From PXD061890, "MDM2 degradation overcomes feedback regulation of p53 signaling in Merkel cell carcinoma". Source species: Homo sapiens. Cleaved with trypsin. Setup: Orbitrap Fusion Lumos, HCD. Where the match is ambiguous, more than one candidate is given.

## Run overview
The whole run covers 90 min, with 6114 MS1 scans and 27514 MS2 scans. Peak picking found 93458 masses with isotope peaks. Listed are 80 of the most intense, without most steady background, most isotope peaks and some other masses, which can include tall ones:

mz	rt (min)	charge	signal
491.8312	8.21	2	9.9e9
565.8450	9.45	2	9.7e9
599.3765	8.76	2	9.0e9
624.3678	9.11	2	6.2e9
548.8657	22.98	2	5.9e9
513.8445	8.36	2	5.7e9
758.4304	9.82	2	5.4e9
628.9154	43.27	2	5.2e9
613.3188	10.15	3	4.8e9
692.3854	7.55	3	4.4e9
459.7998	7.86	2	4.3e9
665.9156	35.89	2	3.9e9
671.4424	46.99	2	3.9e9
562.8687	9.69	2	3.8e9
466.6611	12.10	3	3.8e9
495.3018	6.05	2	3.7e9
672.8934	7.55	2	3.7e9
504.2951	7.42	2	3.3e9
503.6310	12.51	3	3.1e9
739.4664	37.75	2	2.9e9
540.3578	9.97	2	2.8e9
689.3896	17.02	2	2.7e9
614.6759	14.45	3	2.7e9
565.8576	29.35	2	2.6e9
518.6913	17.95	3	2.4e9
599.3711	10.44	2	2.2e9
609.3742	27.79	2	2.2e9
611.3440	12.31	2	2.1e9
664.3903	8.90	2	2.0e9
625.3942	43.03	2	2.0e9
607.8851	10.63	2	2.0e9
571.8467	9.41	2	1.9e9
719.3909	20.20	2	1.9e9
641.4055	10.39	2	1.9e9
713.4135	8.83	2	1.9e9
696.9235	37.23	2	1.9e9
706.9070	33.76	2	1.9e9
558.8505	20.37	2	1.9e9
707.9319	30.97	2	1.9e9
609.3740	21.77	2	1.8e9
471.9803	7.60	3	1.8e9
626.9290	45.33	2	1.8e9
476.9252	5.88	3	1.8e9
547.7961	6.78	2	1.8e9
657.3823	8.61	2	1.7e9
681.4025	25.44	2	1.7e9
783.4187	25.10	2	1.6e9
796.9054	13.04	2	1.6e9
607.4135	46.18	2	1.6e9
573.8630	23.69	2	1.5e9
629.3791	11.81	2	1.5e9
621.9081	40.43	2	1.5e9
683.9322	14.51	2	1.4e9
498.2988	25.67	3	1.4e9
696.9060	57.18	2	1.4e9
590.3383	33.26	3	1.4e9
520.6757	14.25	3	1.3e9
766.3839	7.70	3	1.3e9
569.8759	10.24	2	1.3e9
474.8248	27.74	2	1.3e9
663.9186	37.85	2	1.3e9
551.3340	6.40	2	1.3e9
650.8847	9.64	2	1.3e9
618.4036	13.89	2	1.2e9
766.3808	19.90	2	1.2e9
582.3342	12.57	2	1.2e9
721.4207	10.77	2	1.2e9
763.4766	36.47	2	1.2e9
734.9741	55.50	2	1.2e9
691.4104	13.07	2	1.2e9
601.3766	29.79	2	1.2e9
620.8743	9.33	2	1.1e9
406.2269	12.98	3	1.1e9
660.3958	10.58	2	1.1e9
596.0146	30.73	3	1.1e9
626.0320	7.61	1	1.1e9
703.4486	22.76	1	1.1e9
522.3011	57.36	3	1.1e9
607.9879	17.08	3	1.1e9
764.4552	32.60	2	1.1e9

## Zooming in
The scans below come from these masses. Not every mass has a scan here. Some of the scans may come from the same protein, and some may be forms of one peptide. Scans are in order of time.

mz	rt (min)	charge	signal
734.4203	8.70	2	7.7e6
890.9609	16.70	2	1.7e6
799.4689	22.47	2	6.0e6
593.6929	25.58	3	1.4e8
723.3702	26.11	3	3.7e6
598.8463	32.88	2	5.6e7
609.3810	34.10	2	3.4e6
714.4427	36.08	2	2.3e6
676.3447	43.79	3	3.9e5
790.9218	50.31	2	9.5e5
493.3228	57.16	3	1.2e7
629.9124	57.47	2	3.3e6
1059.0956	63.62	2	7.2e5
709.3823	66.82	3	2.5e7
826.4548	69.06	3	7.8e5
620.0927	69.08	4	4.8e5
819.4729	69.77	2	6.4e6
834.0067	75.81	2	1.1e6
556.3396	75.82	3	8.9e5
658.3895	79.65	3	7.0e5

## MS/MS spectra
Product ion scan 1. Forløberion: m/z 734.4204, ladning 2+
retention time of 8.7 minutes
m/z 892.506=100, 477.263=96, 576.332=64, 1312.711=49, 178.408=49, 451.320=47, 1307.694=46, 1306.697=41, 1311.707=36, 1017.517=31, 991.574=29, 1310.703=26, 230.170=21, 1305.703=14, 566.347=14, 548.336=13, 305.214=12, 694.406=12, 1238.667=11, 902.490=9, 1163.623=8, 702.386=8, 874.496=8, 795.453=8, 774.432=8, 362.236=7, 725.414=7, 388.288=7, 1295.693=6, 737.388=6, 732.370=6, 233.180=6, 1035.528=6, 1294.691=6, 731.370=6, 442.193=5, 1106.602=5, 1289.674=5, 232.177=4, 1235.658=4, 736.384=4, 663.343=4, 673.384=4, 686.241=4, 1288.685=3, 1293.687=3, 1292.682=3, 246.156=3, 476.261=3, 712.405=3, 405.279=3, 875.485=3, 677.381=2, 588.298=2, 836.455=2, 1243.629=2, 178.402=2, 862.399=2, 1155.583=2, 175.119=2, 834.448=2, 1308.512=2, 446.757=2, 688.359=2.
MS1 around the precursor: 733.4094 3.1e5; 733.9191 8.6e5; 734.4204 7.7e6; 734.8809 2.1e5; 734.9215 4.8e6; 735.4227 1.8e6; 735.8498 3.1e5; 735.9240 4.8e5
Candidate: (tmtpro)-GDVPTQDK(tmtpro)
How sure: very strong, 99%
Fragment assignments: whole tag (305.214), b1 (362.236), int(PTQD) (442.193), y5(2+) (446.757), y1 (451.320), b2 (477.263), a3 (548.336), y2 (566.347), b3 (576.332), b4 (673.384), y3-NH3 (677.381), y3 (694.406), parent-H2O(2+) (725.414), b5 (774.432), y4 (795.453), y5-H2O (874.496), y5-NH3 (875.485), y5 (892.506), b6 (902.490), y6 (991.574), b7 (1017.517), y7 (1106.602)

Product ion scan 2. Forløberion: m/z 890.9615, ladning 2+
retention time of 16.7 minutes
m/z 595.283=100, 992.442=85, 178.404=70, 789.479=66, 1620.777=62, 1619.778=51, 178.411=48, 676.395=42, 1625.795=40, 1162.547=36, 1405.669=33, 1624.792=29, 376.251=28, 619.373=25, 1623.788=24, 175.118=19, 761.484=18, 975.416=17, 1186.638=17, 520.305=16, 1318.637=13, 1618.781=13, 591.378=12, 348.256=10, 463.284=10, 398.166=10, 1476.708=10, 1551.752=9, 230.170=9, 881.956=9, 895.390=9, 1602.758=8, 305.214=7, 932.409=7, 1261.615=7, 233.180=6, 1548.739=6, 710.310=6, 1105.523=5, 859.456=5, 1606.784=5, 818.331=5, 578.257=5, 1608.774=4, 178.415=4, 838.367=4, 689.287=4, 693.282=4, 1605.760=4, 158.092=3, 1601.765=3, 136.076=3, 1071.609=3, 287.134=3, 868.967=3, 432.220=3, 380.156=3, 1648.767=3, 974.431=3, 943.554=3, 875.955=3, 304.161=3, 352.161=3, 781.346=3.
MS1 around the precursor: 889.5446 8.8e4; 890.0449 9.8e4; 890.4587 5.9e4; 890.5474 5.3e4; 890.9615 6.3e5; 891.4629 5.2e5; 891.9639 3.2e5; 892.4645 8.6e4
Candidate: (tmtpro)-ASGVGLPGGADYQER
How sure: very strong, 99%
Fragment assignments: Imm-Y (136.076), y1-NH3 (158.092), y1 (175.118), y2-NH3 (287.134), y2 (304.161), whole tag (305.214), a1 (348.256), b1 (376.251), int(PGGAD) (398.166), y3 (432.220), b2 (463.284), b3 (520.305), y4-NH3 (578.257), a4 (591.378), y4 (595.283), b4 (619.373), b5 (676.395), y5-NH3 (693.282), y5 (710.310), a6 (761.484), y6 (781.346), b6 (789.479), y7 (838.367), parent-H2O(2+) (881.956), y8 (895.390), b8 (943.554), y9-H2O (974.431), y9-NH3 (975.416), y9 (992.442), b10 (1071.609), y10 (1105.523), y11 (1162.547), b11 (1186.638), y12 (1261.615), y13 (1318.637), y14 (1405.669)

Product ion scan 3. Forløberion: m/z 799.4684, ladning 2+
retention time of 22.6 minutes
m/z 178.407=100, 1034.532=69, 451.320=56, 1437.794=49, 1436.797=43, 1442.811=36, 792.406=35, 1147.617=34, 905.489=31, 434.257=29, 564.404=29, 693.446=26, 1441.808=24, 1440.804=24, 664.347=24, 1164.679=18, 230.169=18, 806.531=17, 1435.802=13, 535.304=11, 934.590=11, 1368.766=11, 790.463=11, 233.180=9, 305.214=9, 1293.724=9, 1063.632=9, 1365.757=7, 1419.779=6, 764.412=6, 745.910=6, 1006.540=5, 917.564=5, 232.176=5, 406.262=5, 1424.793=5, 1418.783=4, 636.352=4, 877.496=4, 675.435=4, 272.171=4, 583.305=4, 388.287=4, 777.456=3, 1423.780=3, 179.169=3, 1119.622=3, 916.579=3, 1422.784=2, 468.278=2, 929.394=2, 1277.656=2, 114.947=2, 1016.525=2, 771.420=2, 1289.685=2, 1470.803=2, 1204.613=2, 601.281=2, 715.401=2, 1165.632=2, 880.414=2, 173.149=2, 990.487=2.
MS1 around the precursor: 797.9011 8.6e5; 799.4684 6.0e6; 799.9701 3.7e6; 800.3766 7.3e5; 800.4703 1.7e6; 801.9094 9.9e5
Candidate: (tmtpro)-ETEQLEIK(tmtpro)
How sure: very strong, 99%
Fragment assignments: whole tag (305.214), a1 (406.262), b1 (434.257), y1 (451.320), b2 (535.304), y2 (564.404), a3 (636.352), b3 (664.347), y3-H2O (675.435), y3 (693.446), a4 (764.412), parent-H2O(2+) (790.463), b4 (792.406), y4 (806.531), a5 (877.496), b5 (905.489), y5-H2O (916.579), y5-NH3 (917.564), y5 (934.590), a6 (1006.540), b6-H2O (1016.525), b6 (1034.532), y6 (1063.632), a7 (1119.622), b7 (1147.617), y7 (1164.679)

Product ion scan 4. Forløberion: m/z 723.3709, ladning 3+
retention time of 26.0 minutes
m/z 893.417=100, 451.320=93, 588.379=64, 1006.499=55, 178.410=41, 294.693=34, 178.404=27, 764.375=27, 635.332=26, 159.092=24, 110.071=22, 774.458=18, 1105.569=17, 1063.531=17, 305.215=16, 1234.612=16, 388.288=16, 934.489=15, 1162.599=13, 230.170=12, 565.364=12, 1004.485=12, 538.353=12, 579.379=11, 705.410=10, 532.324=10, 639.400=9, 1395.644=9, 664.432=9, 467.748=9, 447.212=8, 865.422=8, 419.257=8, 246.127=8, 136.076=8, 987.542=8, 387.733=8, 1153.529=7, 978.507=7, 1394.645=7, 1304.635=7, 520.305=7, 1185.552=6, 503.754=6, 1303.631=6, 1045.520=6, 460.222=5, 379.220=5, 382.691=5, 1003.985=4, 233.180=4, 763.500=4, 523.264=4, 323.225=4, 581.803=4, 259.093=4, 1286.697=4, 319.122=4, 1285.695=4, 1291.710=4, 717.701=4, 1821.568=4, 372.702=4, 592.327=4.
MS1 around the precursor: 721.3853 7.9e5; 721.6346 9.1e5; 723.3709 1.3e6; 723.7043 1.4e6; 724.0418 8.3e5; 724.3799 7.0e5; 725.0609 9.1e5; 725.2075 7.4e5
Candidate: (tmtpro)-NTDEEIVEC(cam)WHK(tmtpro)
How sure: very strong, 99%
Fragment assignments: Imm-H (110.071), Imm-W (159.092), int(EE) (259.093), y2(2+) (294.693), whole tag (305.215), y3-NH3(2+) (379.220), y3(2+) (387.733), b1 (419.257), y1 (451.320), y4(2+) (467.748), b2 (520.305), y5-H2O(2+) (523.264), y6(2+) (581.803), y2 (588.379), b3 (635.332), parent-NH3(3+) (717.701), b4 (764.375), y3 (774.458), a5 (865.422), b5 (893.417), y4 (934.489), a6 (978.507), b6 (1006.499), y5-H2O (1045.520), y5 (1063.531), b7 (1105.569), y6 (1162.599), b8 (1234.612), b9 (1394.645), b9 iso1 (1395.644)

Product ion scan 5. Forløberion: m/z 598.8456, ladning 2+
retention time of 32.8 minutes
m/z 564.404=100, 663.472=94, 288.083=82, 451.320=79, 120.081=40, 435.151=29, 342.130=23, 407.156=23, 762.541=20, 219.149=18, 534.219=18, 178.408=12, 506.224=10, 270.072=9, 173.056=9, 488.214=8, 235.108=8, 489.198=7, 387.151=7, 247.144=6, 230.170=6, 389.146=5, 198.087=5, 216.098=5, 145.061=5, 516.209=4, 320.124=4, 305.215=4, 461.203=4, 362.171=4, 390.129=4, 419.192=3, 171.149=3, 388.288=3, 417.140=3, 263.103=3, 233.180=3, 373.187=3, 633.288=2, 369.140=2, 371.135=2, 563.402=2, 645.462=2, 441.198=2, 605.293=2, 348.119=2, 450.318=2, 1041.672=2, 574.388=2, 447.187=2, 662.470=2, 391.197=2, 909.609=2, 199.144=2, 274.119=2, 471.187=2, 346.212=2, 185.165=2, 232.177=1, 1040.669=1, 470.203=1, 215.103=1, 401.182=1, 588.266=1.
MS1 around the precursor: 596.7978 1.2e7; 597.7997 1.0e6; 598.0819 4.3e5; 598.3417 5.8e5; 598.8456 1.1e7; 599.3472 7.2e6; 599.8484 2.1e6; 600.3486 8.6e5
Candidate: DGDFVVLK(tmtpro)
How sure: very strong, 99%
Fragment assignments: Imm-F (120.081), a2 (145.061), int(VV-CO) (171.149), b2 (173.056), int(VV) (199.144), int(FV-CO) (219.149), int(DF-CO) (235.108), int(FV) (247.144), int(DF) (263.103), b3-H2O (270.072), b3 (288.083), whole tag (305.215), int(GDF) (320.124), int(FVV) (346.212), int(DFV) (362.171), a4 (407.156), b4-H2O (417.140), int(GDFV) (419.192), b4 (435.151), y1 (451.320), a5 (506.224), b5-H2O (516.209), b5 (534.219), y2 (564.404), a6 (605.293), b6 (633.288), y3-H2O (645.462), y3 (663.472), y4 (762.541), y5 (909.609)

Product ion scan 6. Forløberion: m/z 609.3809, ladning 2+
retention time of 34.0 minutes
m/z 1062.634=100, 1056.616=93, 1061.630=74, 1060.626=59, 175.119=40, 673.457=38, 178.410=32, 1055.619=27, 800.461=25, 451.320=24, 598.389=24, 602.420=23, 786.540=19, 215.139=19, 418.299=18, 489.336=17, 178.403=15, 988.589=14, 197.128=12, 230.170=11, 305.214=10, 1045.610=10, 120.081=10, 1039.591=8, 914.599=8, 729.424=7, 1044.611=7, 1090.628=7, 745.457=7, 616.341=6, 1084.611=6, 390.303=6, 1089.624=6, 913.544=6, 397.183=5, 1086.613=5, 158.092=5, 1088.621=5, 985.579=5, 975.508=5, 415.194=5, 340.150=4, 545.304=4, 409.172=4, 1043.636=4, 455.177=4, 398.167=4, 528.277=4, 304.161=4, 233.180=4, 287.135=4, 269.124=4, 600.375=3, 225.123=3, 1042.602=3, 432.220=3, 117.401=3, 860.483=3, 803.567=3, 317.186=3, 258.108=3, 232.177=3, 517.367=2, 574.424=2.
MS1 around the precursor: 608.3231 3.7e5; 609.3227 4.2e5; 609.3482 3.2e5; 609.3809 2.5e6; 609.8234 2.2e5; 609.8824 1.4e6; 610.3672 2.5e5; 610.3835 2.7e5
Candidate: (tmtpro)-LALALQER
How sure: very strong, 99%
Fragment assignments: y1-NH3 (158.092), y1 (175.119), y2-NH3 (287.135), y2 (304.161), whole tag (305.214), a1 (390.303), y3-NH3 (415.194), b1 (418.299), y3 (432.220), b2 (489.336), y4-NH3 (528.277), y4 (545.304), a3 (574.424), parent-H2O(2+) (600.375), b3 (602.420), y5 (616.341), b4 (673.457), y6 (729.424), b5 (786.540), y7 (800.461), b6 (914.599), b7 (1043.636)

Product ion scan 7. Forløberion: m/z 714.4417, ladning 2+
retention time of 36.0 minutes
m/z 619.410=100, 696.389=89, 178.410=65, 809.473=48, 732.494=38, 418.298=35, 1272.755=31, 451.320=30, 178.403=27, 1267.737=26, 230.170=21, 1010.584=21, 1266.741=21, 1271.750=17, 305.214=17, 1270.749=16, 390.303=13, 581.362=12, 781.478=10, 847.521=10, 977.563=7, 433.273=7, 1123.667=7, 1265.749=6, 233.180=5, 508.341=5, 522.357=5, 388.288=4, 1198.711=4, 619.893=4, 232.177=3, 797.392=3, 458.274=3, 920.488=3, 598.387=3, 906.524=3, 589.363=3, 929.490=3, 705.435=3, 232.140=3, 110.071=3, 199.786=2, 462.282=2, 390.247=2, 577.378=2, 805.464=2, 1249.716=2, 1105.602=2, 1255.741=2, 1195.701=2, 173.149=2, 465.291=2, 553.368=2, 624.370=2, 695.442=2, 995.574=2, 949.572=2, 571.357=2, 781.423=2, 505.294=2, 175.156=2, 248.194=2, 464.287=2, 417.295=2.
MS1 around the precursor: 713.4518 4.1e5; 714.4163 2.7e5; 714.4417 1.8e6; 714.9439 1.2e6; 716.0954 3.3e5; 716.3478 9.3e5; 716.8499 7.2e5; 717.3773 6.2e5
Candidate: (tmtpro)-LYDLPAK(tmtpro)
How sure: very strong, 99%
Fragment assignments: whole tag (305.214), a1 (390.303), b1 (418.298), y1 (451.320), y2 (522.357), a2 (553.368), b2 (581.362), y3 (619.410), b3 (696.389), parent-H2O(2+) (705.435), y4 (732.494), a4 (781.478), b4 (809.473), y5 (847.521), b5 (906.524), a6 (949.572), b6 (977.563), y6 (1010.584)

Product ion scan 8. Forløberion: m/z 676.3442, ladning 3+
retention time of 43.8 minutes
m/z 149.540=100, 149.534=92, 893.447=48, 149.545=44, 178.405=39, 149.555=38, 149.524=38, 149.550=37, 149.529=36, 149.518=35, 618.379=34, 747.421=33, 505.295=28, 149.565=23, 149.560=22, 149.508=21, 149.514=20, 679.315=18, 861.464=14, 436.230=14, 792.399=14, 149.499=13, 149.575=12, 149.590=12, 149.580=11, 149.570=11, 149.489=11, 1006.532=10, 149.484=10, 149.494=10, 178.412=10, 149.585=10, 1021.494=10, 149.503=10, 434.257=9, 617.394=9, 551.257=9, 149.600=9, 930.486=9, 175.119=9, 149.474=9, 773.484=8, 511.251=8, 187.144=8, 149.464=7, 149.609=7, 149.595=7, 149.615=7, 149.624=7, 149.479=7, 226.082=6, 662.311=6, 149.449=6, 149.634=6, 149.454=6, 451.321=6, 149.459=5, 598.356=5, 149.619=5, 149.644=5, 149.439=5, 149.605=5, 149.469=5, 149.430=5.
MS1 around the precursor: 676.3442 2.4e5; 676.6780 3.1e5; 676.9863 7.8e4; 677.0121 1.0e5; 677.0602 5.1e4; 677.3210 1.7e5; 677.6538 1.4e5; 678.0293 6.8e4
Candidate: (tmtpro)-EALENC(cam)ITLQDFNR
How sure: very strong, 99%
Fragment assignments: y1 (175.119), b1 (434.257), y3 (436.230), b2 (505.295), y4 (551.257), b3 (618.379), y5 (679.315), b4 (747.421), y6 (792.399), b5 (861.464), y7 (893.447), y8 (1006.532), b6 (1021.494)

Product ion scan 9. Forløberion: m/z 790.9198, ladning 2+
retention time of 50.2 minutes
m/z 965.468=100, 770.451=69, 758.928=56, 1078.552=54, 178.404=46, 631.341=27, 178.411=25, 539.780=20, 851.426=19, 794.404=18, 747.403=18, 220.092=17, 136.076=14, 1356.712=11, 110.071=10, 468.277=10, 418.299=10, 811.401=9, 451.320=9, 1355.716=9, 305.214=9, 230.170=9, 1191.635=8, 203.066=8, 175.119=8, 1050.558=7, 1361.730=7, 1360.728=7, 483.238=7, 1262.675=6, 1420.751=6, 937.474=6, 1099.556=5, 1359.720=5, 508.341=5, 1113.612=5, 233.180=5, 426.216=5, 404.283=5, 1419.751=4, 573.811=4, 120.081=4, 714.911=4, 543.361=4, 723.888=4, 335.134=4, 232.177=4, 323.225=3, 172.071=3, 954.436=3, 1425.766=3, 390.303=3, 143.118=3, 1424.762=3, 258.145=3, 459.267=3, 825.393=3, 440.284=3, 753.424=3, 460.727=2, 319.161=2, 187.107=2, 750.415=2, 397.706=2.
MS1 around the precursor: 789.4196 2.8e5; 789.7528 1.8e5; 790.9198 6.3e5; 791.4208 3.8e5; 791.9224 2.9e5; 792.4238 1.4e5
Candidate: no confident match

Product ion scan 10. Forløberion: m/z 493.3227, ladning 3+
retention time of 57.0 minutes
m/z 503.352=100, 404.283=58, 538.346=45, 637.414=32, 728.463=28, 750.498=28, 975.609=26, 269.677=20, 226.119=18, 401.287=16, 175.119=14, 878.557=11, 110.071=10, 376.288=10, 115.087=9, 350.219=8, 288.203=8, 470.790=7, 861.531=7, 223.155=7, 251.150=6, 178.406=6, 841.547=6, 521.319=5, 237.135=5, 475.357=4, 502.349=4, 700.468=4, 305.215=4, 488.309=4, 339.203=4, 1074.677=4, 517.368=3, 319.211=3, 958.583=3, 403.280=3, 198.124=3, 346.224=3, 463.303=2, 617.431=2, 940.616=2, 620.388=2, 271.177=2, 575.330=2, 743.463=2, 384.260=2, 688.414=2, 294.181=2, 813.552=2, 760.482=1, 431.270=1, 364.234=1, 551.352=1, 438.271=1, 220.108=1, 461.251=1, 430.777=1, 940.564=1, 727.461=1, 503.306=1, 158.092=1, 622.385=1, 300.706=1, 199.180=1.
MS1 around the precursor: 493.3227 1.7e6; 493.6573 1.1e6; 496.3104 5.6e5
Candidate: (tmtpro)-VVPQLVHILR
How sure: very strong, 99%
Fragment assignments: Imm-H (110.071), y1-NH3 (158.092), y1 (175.119), int(PQ-CO) (198.124), int(HI-CO) (223.155), int(PQ) (226.119), int(VH) (237.135), int(HI) (251.150), y4(2+) (269.677), y2-NH3 (271.177), y2 (288.203), whole tag (305.215), y5(2+) (319.211), int(PQL) (339.203), int(LVH) (350.219), int(HIL) (364.234), a1 (376.288), y3-NH3 (384.260), y3 (401.287), b1 (404.283), y7-NH3(2+) (431.270), int(VPQL) (438.271), int(LVHI) (463.303), a2 (475.357), y8(2+) (488.309), b2 (503.352), y4-NH3 (521.319), y4 (538.346), int(PQLVH) (575.330), y5-NH3 (620.388), y5 (637.414), int(PQLVHI) (688.414), a4 (700.468), b4 (728.463), y6 (750.498), a5 (813.552), b5 (841.547), y7-NH3 (861.531), y7 (878.557), b6 (940.616), y8-NH3 (958.583), y8 (975.609), y9 (1074.677)

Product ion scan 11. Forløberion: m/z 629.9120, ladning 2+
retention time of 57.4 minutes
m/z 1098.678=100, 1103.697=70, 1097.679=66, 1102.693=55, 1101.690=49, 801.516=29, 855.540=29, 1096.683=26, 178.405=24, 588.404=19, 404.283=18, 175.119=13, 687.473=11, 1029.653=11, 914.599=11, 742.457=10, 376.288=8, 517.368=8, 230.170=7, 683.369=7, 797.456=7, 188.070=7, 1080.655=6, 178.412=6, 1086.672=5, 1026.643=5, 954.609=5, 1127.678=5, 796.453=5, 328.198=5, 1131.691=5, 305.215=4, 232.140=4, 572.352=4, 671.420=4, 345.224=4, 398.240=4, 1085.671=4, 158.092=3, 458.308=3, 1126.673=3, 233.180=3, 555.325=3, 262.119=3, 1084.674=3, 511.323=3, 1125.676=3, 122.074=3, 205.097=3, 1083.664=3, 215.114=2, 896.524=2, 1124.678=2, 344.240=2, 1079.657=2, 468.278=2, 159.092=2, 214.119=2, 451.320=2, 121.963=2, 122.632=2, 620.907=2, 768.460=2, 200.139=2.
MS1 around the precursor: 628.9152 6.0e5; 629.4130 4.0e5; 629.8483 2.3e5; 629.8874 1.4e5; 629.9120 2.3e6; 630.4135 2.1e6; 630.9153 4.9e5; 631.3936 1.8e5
Candidate: (tmtpro)-VLAVNILGR
How sure: very strong, 99%
Fragment assignments: y1-NH3 (158.092), y1 (175.119), y2-NH3 (215.114), y2 (232.140), whole tag (305.215), y3-NH3 (328.198), y3 (345.224), a1 (376.288), int(LAVN) (398.240), b1 (404.283), y4 (458.308), b2 (517.368), y5-NH3 (555.325), y5 (572.352), b3 (588.404), parent-H2O(2+) (620.907), y6 (671.420), b4 (687.473), y7 (742.457), b5 (801.516), y8 (855.540), b6 (914.599)

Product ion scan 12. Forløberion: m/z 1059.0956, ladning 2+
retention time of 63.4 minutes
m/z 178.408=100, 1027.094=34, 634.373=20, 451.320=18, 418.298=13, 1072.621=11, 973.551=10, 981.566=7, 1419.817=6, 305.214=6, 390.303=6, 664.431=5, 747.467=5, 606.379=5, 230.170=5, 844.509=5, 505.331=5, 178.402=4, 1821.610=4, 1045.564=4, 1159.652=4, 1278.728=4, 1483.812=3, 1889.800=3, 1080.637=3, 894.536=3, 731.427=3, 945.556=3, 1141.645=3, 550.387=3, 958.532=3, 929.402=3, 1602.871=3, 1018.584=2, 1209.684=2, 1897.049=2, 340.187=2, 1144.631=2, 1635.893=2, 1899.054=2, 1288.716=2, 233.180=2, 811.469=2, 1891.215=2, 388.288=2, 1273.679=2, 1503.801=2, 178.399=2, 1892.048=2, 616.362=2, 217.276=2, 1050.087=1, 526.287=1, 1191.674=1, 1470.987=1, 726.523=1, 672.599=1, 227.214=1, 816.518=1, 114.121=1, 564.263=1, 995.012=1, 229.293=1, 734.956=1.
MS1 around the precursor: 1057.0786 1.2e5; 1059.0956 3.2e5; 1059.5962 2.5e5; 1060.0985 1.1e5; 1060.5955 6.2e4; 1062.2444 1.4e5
Candidate: (tmtpro)-LSEPLEVSFM(ox)NVK(tmtpro)
How sure: very strong, 99%
Fragment assignments: whole tag (305.214), int(EPL) (340.187), a1 (390.303), b1 (418.298), y1 (451.320), b2 (505.331), int(PLEVS) (526.287), y2 (550.387), a3 (606.379), b3-H2O (616.362), b3 (634.373), y3 (664.431), b4 (731.427), y4-CH4SO (747.467), y4 (811.469), a5 (816.518), b5 (844.509), y5-CH4SO (894.536), a6 (945.556), y5 (958.532), b6 (973.551), y6-CH4SO (981.566), parent-CH4SO(2+) (1027.094), y6 (1045.564), parent-H2O(2+) (1050.087), b7 (1072.621), y7-CH4SO (1080.637), b8-H2O (1141.645), y7 (1144.631), b8 (1159.652), y8-CH4SO (1209.684), y8 (1273.679), b9-H2O (1288.716), y10-CH4SO (1419.817), y10 (1483.812), b11-CH4SO (1503.801), b12-CH4SO (1602.871), y12-CH4SO (1635.893)

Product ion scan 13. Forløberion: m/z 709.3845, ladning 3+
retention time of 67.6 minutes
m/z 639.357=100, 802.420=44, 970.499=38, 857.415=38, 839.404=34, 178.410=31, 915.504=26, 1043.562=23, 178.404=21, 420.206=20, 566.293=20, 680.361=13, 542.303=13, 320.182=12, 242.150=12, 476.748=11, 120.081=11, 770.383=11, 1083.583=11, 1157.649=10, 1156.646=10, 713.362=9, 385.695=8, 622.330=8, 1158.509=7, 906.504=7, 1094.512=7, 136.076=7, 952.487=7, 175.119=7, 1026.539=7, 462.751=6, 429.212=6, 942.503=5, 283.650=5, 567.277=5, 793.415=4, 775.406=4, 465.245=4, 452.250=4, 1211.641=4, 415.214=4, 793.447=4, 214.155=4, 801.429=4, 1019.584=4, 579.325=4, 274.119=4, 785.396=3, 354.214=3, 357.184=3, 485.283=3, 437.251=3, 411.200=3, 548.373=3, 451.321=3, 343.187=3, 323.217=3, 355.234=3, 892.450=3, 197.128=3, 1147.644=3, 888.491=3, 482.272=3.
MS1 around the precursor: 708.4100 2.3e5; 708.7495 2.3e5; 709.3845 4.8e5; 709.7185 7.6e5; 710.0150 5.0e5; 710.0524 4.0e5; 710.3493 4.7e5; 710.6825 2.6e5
Candidate: (tmtpro)-M(ox)GGFGSIIQLYPGGGPVR
How sure: very strong, 99%
Fragment assignments: Imm-F (120.081), Imm-Y (136.076), y1 (175.119), int(PV) (197.128), int(IQ-CO) (214.155), int(IQ) (242.150), y7(2+) (320.182), y3-NH3 (354.214), int(IIQ) (355.234), b1 (452.250), int(PGGGPV) (465.245), y5 (485.283), y6 (542.303), b3 (566.293), y7-NH3 (622.330), y7 (639.357), b4 (713.362), b5 (770.383), y8-NH3 (785.396), b6-CH4SO (793.415), y8 (802.420), b6-H2O (839.404), b6 (857.415), b7-CH4SO (906.504), y9 (915.504), a7 (942.503), b7-H2O (952.487), b7 (970.499), b8-CH4SO (1019.584), y10-NH3 (1026.539), y10 (1043.562), b8 (1083.583), b9-CH4SO (1147.644), y11 (1156.646), y11 iso1 (1157.649), b9 (1211.641)

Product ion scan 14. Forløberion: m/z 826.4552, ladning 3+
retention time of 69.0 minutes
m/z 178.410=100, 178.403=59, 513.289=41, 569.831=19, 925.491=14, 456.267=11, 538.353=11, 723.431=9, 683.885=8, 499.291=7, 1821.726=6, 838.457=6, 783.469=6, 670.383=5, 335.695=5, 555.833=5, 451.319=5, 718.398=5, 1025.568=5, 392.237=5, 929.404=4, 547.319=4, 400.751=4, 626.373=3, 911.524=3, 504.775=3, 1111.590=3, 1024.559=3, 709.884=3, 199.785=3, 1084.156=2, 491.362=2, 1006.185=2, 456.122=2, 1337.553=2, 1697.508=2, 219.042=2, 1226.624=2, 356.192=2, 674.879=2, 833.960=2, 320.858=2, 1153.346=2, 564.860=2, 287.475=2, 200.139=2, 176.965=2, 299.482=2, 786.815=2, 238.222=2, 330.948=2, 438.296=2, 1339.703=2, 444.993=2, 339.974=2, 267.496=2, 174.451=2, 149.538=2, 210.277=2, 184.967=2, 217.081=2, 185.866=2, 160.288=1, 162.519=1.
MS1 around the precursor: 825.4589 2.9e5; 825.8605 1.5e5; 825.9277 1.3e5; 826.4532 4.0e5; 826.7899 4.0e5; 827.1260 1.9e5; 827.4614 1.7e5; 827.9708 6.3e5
Candidate: (tmtpro)-LHDLQNILDSVSDGQSK(tmtpro)
How sure: very strong, 99%
Fragment assignments: b3(2+) (335.695), int(LQN) (356.192), b4(2+) (392.237), y1 (451.319), b5(2+) (456.267), b6-NH3(2+) (504.775), b6(2+) (513.289), y2 (538.353), b7(2+) (569.831), b8(2+) (626.373), b3 (670.383), b9-H2O(2+) (674.879), b9(2+) (683.885), b10-H2O(2+) (718.398), y4 (723.431), b4 (783.469), y5 (838.457), b5 (911.524), y6 (925.491), y7 (1024.559), b6 (1025.568), y8 (1111.590), y9 (1226.624), y10 (1339.703)

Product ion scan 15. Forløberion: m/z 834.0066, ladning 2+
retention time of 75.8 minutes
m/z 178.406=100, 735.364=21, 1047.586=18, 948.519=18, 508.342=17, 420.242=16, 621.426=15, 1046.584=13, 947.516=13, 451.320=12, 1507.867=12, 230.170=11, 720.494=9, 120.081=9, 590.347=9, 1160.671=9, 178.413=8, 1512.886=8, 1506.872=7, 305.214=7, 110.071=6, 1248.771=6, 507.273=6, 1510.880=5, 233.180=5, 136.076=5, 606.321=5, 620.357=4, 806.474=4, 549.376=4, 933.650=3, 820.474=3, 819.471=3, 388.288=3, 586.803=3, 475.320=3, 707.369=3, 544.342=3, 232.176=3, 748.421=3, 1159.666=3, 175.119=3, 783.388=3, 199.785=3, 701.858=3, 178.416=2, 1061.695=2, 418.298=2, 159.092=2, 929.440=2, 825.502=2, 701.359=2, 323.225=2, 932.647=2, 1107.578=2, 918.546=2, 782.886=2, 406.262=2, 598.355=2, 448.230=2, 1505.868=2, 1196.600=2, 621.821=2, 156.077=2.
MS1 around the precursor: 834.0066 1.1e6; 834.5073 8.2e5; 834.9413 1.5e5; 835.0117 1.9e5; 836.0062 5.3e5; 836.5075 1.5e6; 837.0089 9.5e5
Candidate: (tmtpro)-DWEVLVLGK(tmtpro)
How sure: very strong, 99%
Fragment assignments: Imm-W (159.092), whole tag (305.214), b1 (420.242), y1 (451.320), y2 (508.342), b2 (606.321), y3 (621.426), a3 (707.369), y4 (720.494), b3 (735.364), y6 (932.647), b5 (947.516), b6 (1046.584), y7 (1061.695), b7 (1159.666)

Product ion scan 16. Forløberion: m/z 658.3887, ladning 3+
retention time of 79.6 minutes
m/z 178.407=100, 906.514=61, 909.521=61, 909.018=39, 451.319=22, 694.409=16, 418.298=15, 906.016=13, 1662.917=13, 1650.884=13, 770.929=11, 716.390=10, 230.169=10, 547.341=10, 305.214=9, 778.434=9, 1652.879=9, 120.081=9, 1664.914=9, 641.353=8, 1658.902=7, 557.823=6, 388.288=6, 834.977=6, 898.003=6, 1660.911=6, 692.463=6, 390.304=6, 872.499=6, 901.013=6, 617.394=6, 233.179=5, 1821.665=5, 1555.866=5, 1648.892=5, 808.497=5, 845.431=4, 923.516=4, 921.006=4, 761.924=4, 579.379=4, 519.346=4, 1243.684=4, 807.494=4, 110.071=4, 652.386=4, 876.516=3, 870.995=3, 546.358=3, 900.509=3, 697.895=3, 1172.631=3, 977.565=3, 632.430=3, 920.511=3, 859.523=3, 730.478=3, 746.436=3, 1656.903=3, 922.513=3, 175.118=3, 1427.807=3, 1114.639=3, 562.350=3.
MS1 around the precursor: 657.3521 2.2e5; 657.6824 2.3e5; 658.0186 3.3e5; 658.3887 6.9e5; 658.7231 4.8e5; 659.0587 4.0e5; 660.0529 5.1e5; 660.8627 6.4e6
Candidate: (tmtpro)-IQALESALELQK(tmtpro) and a sodium ion in place of a proton (+21.982 Da), position not fixed by the fragments
How sure: strong, 90%
Fragment assignments: whole tag (305.214), a1 (390.304), b1 (418.298), y1 (451.319), b2 (546.358), y7(2+) (557.823), y2-NH3 (562.350), y2 (579.379), b3 (617.394), parent-H2O(3+) (652.386), y3 (692.463), b4 (730.478), y11(2+) (778.434), b5 (859.523), y7 (1114.639), y8 (1243.684), y10 (1427.807), y11 (1555.866)

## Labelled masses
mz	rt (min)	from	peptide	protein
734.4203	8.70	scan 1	(tmtpro)-GDVPTQDK(tmtpro)	SYNE1
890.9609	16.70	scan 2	(tmtpro)-ASGVGLPGGADYQER	a variant or close relative of LDB3
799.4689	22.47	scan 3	(tmtpro)-ETEQLEIK(tmtpro)	NCAPG
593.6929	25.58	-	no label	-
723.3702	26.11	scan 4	(tmtpro)-NTDEEIVEC(cam)WHK(tmtpro)	SYNE1
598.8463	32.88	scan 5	DGDFVVLK(tmtpro)	TRMT6
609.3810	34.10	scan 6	(tmtpro)-LALALQER	SYNE1
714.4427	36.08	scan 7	(tmtpro)-LYDLPAK(tmtpro)	SYNE1
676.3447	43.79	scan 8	(tmtpro)-EALENC(cam)ITLQDFNR	NCAPG
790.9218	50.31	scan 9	no label	-
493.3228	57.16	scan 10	(tmtpro)-VVPQLVHILR	AP1G2
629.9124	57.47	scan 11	(tmtpro)-VLAVNILGR	AP1G2
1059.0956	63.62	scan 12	(tmtpro)-LSEPLEVSFM(ox)NVK(tmtpro)	SYNE1
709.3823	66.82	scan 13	(tmtpro)-M(ox)GGFGSIIQLYPGGGPVR	TRMT6
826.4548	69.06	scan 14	(tmtpro)-LHDLQNILDSVSDGQSK(tmtpro)	SYNE1
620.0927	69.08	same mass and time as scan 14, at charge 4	(tmtpro)-LHDLQNILDSVSDGQSK(tmtpro)	SYNE1
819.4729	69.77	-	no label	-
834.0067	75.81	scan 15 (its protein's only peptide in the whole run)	(tmtpro)-DWEVLVLGK(tmtpro)	CCND3 (rests on one peptide)
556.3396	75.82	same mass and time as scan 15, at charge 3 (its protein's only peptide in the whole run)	(tmtpro)-DWEVLVLGK(tmtpro)	CCND3 (rests on one peptide)
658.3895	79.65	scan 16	(tmtpro)-IQALESALELQK(tmtpro) with a sodium ion in place of a proton (+21.982 Da); the site is not settled	FAM184B

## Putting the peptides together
- Scans 1, 4, 6, 7, 12 and 14: 6 peptides of Nesprin-1 (SYNE1, Q8NF91). These scans cover residues 731-743, 2446-2462, 2990-3001, 3203-3209, 4281-4288 and 6341-6348 of its 8797 residues.
- Scans 3 and 8: 2 peptides of Condensin complex subunit 3 (NCAPG, Q9BPX3). These scans cover residues 504-517 and 538-545 of its 1015 residues.
- Scans 5 and 13: 2 peptides of tRNA (adenine(58)-N(1))-methyltransferase non-catalytic subunit TRM6 (TRMT6, Q9UJA5). These scans cover residues 22-29 and 221-238 of its 497 residues.
- Scans 10 and 11: 2 peptides of AP-1 complex subunit gamma-like 2 (AP1G2, O75843). These scans cover residues 216-225 and 308-316 of its 785 residues.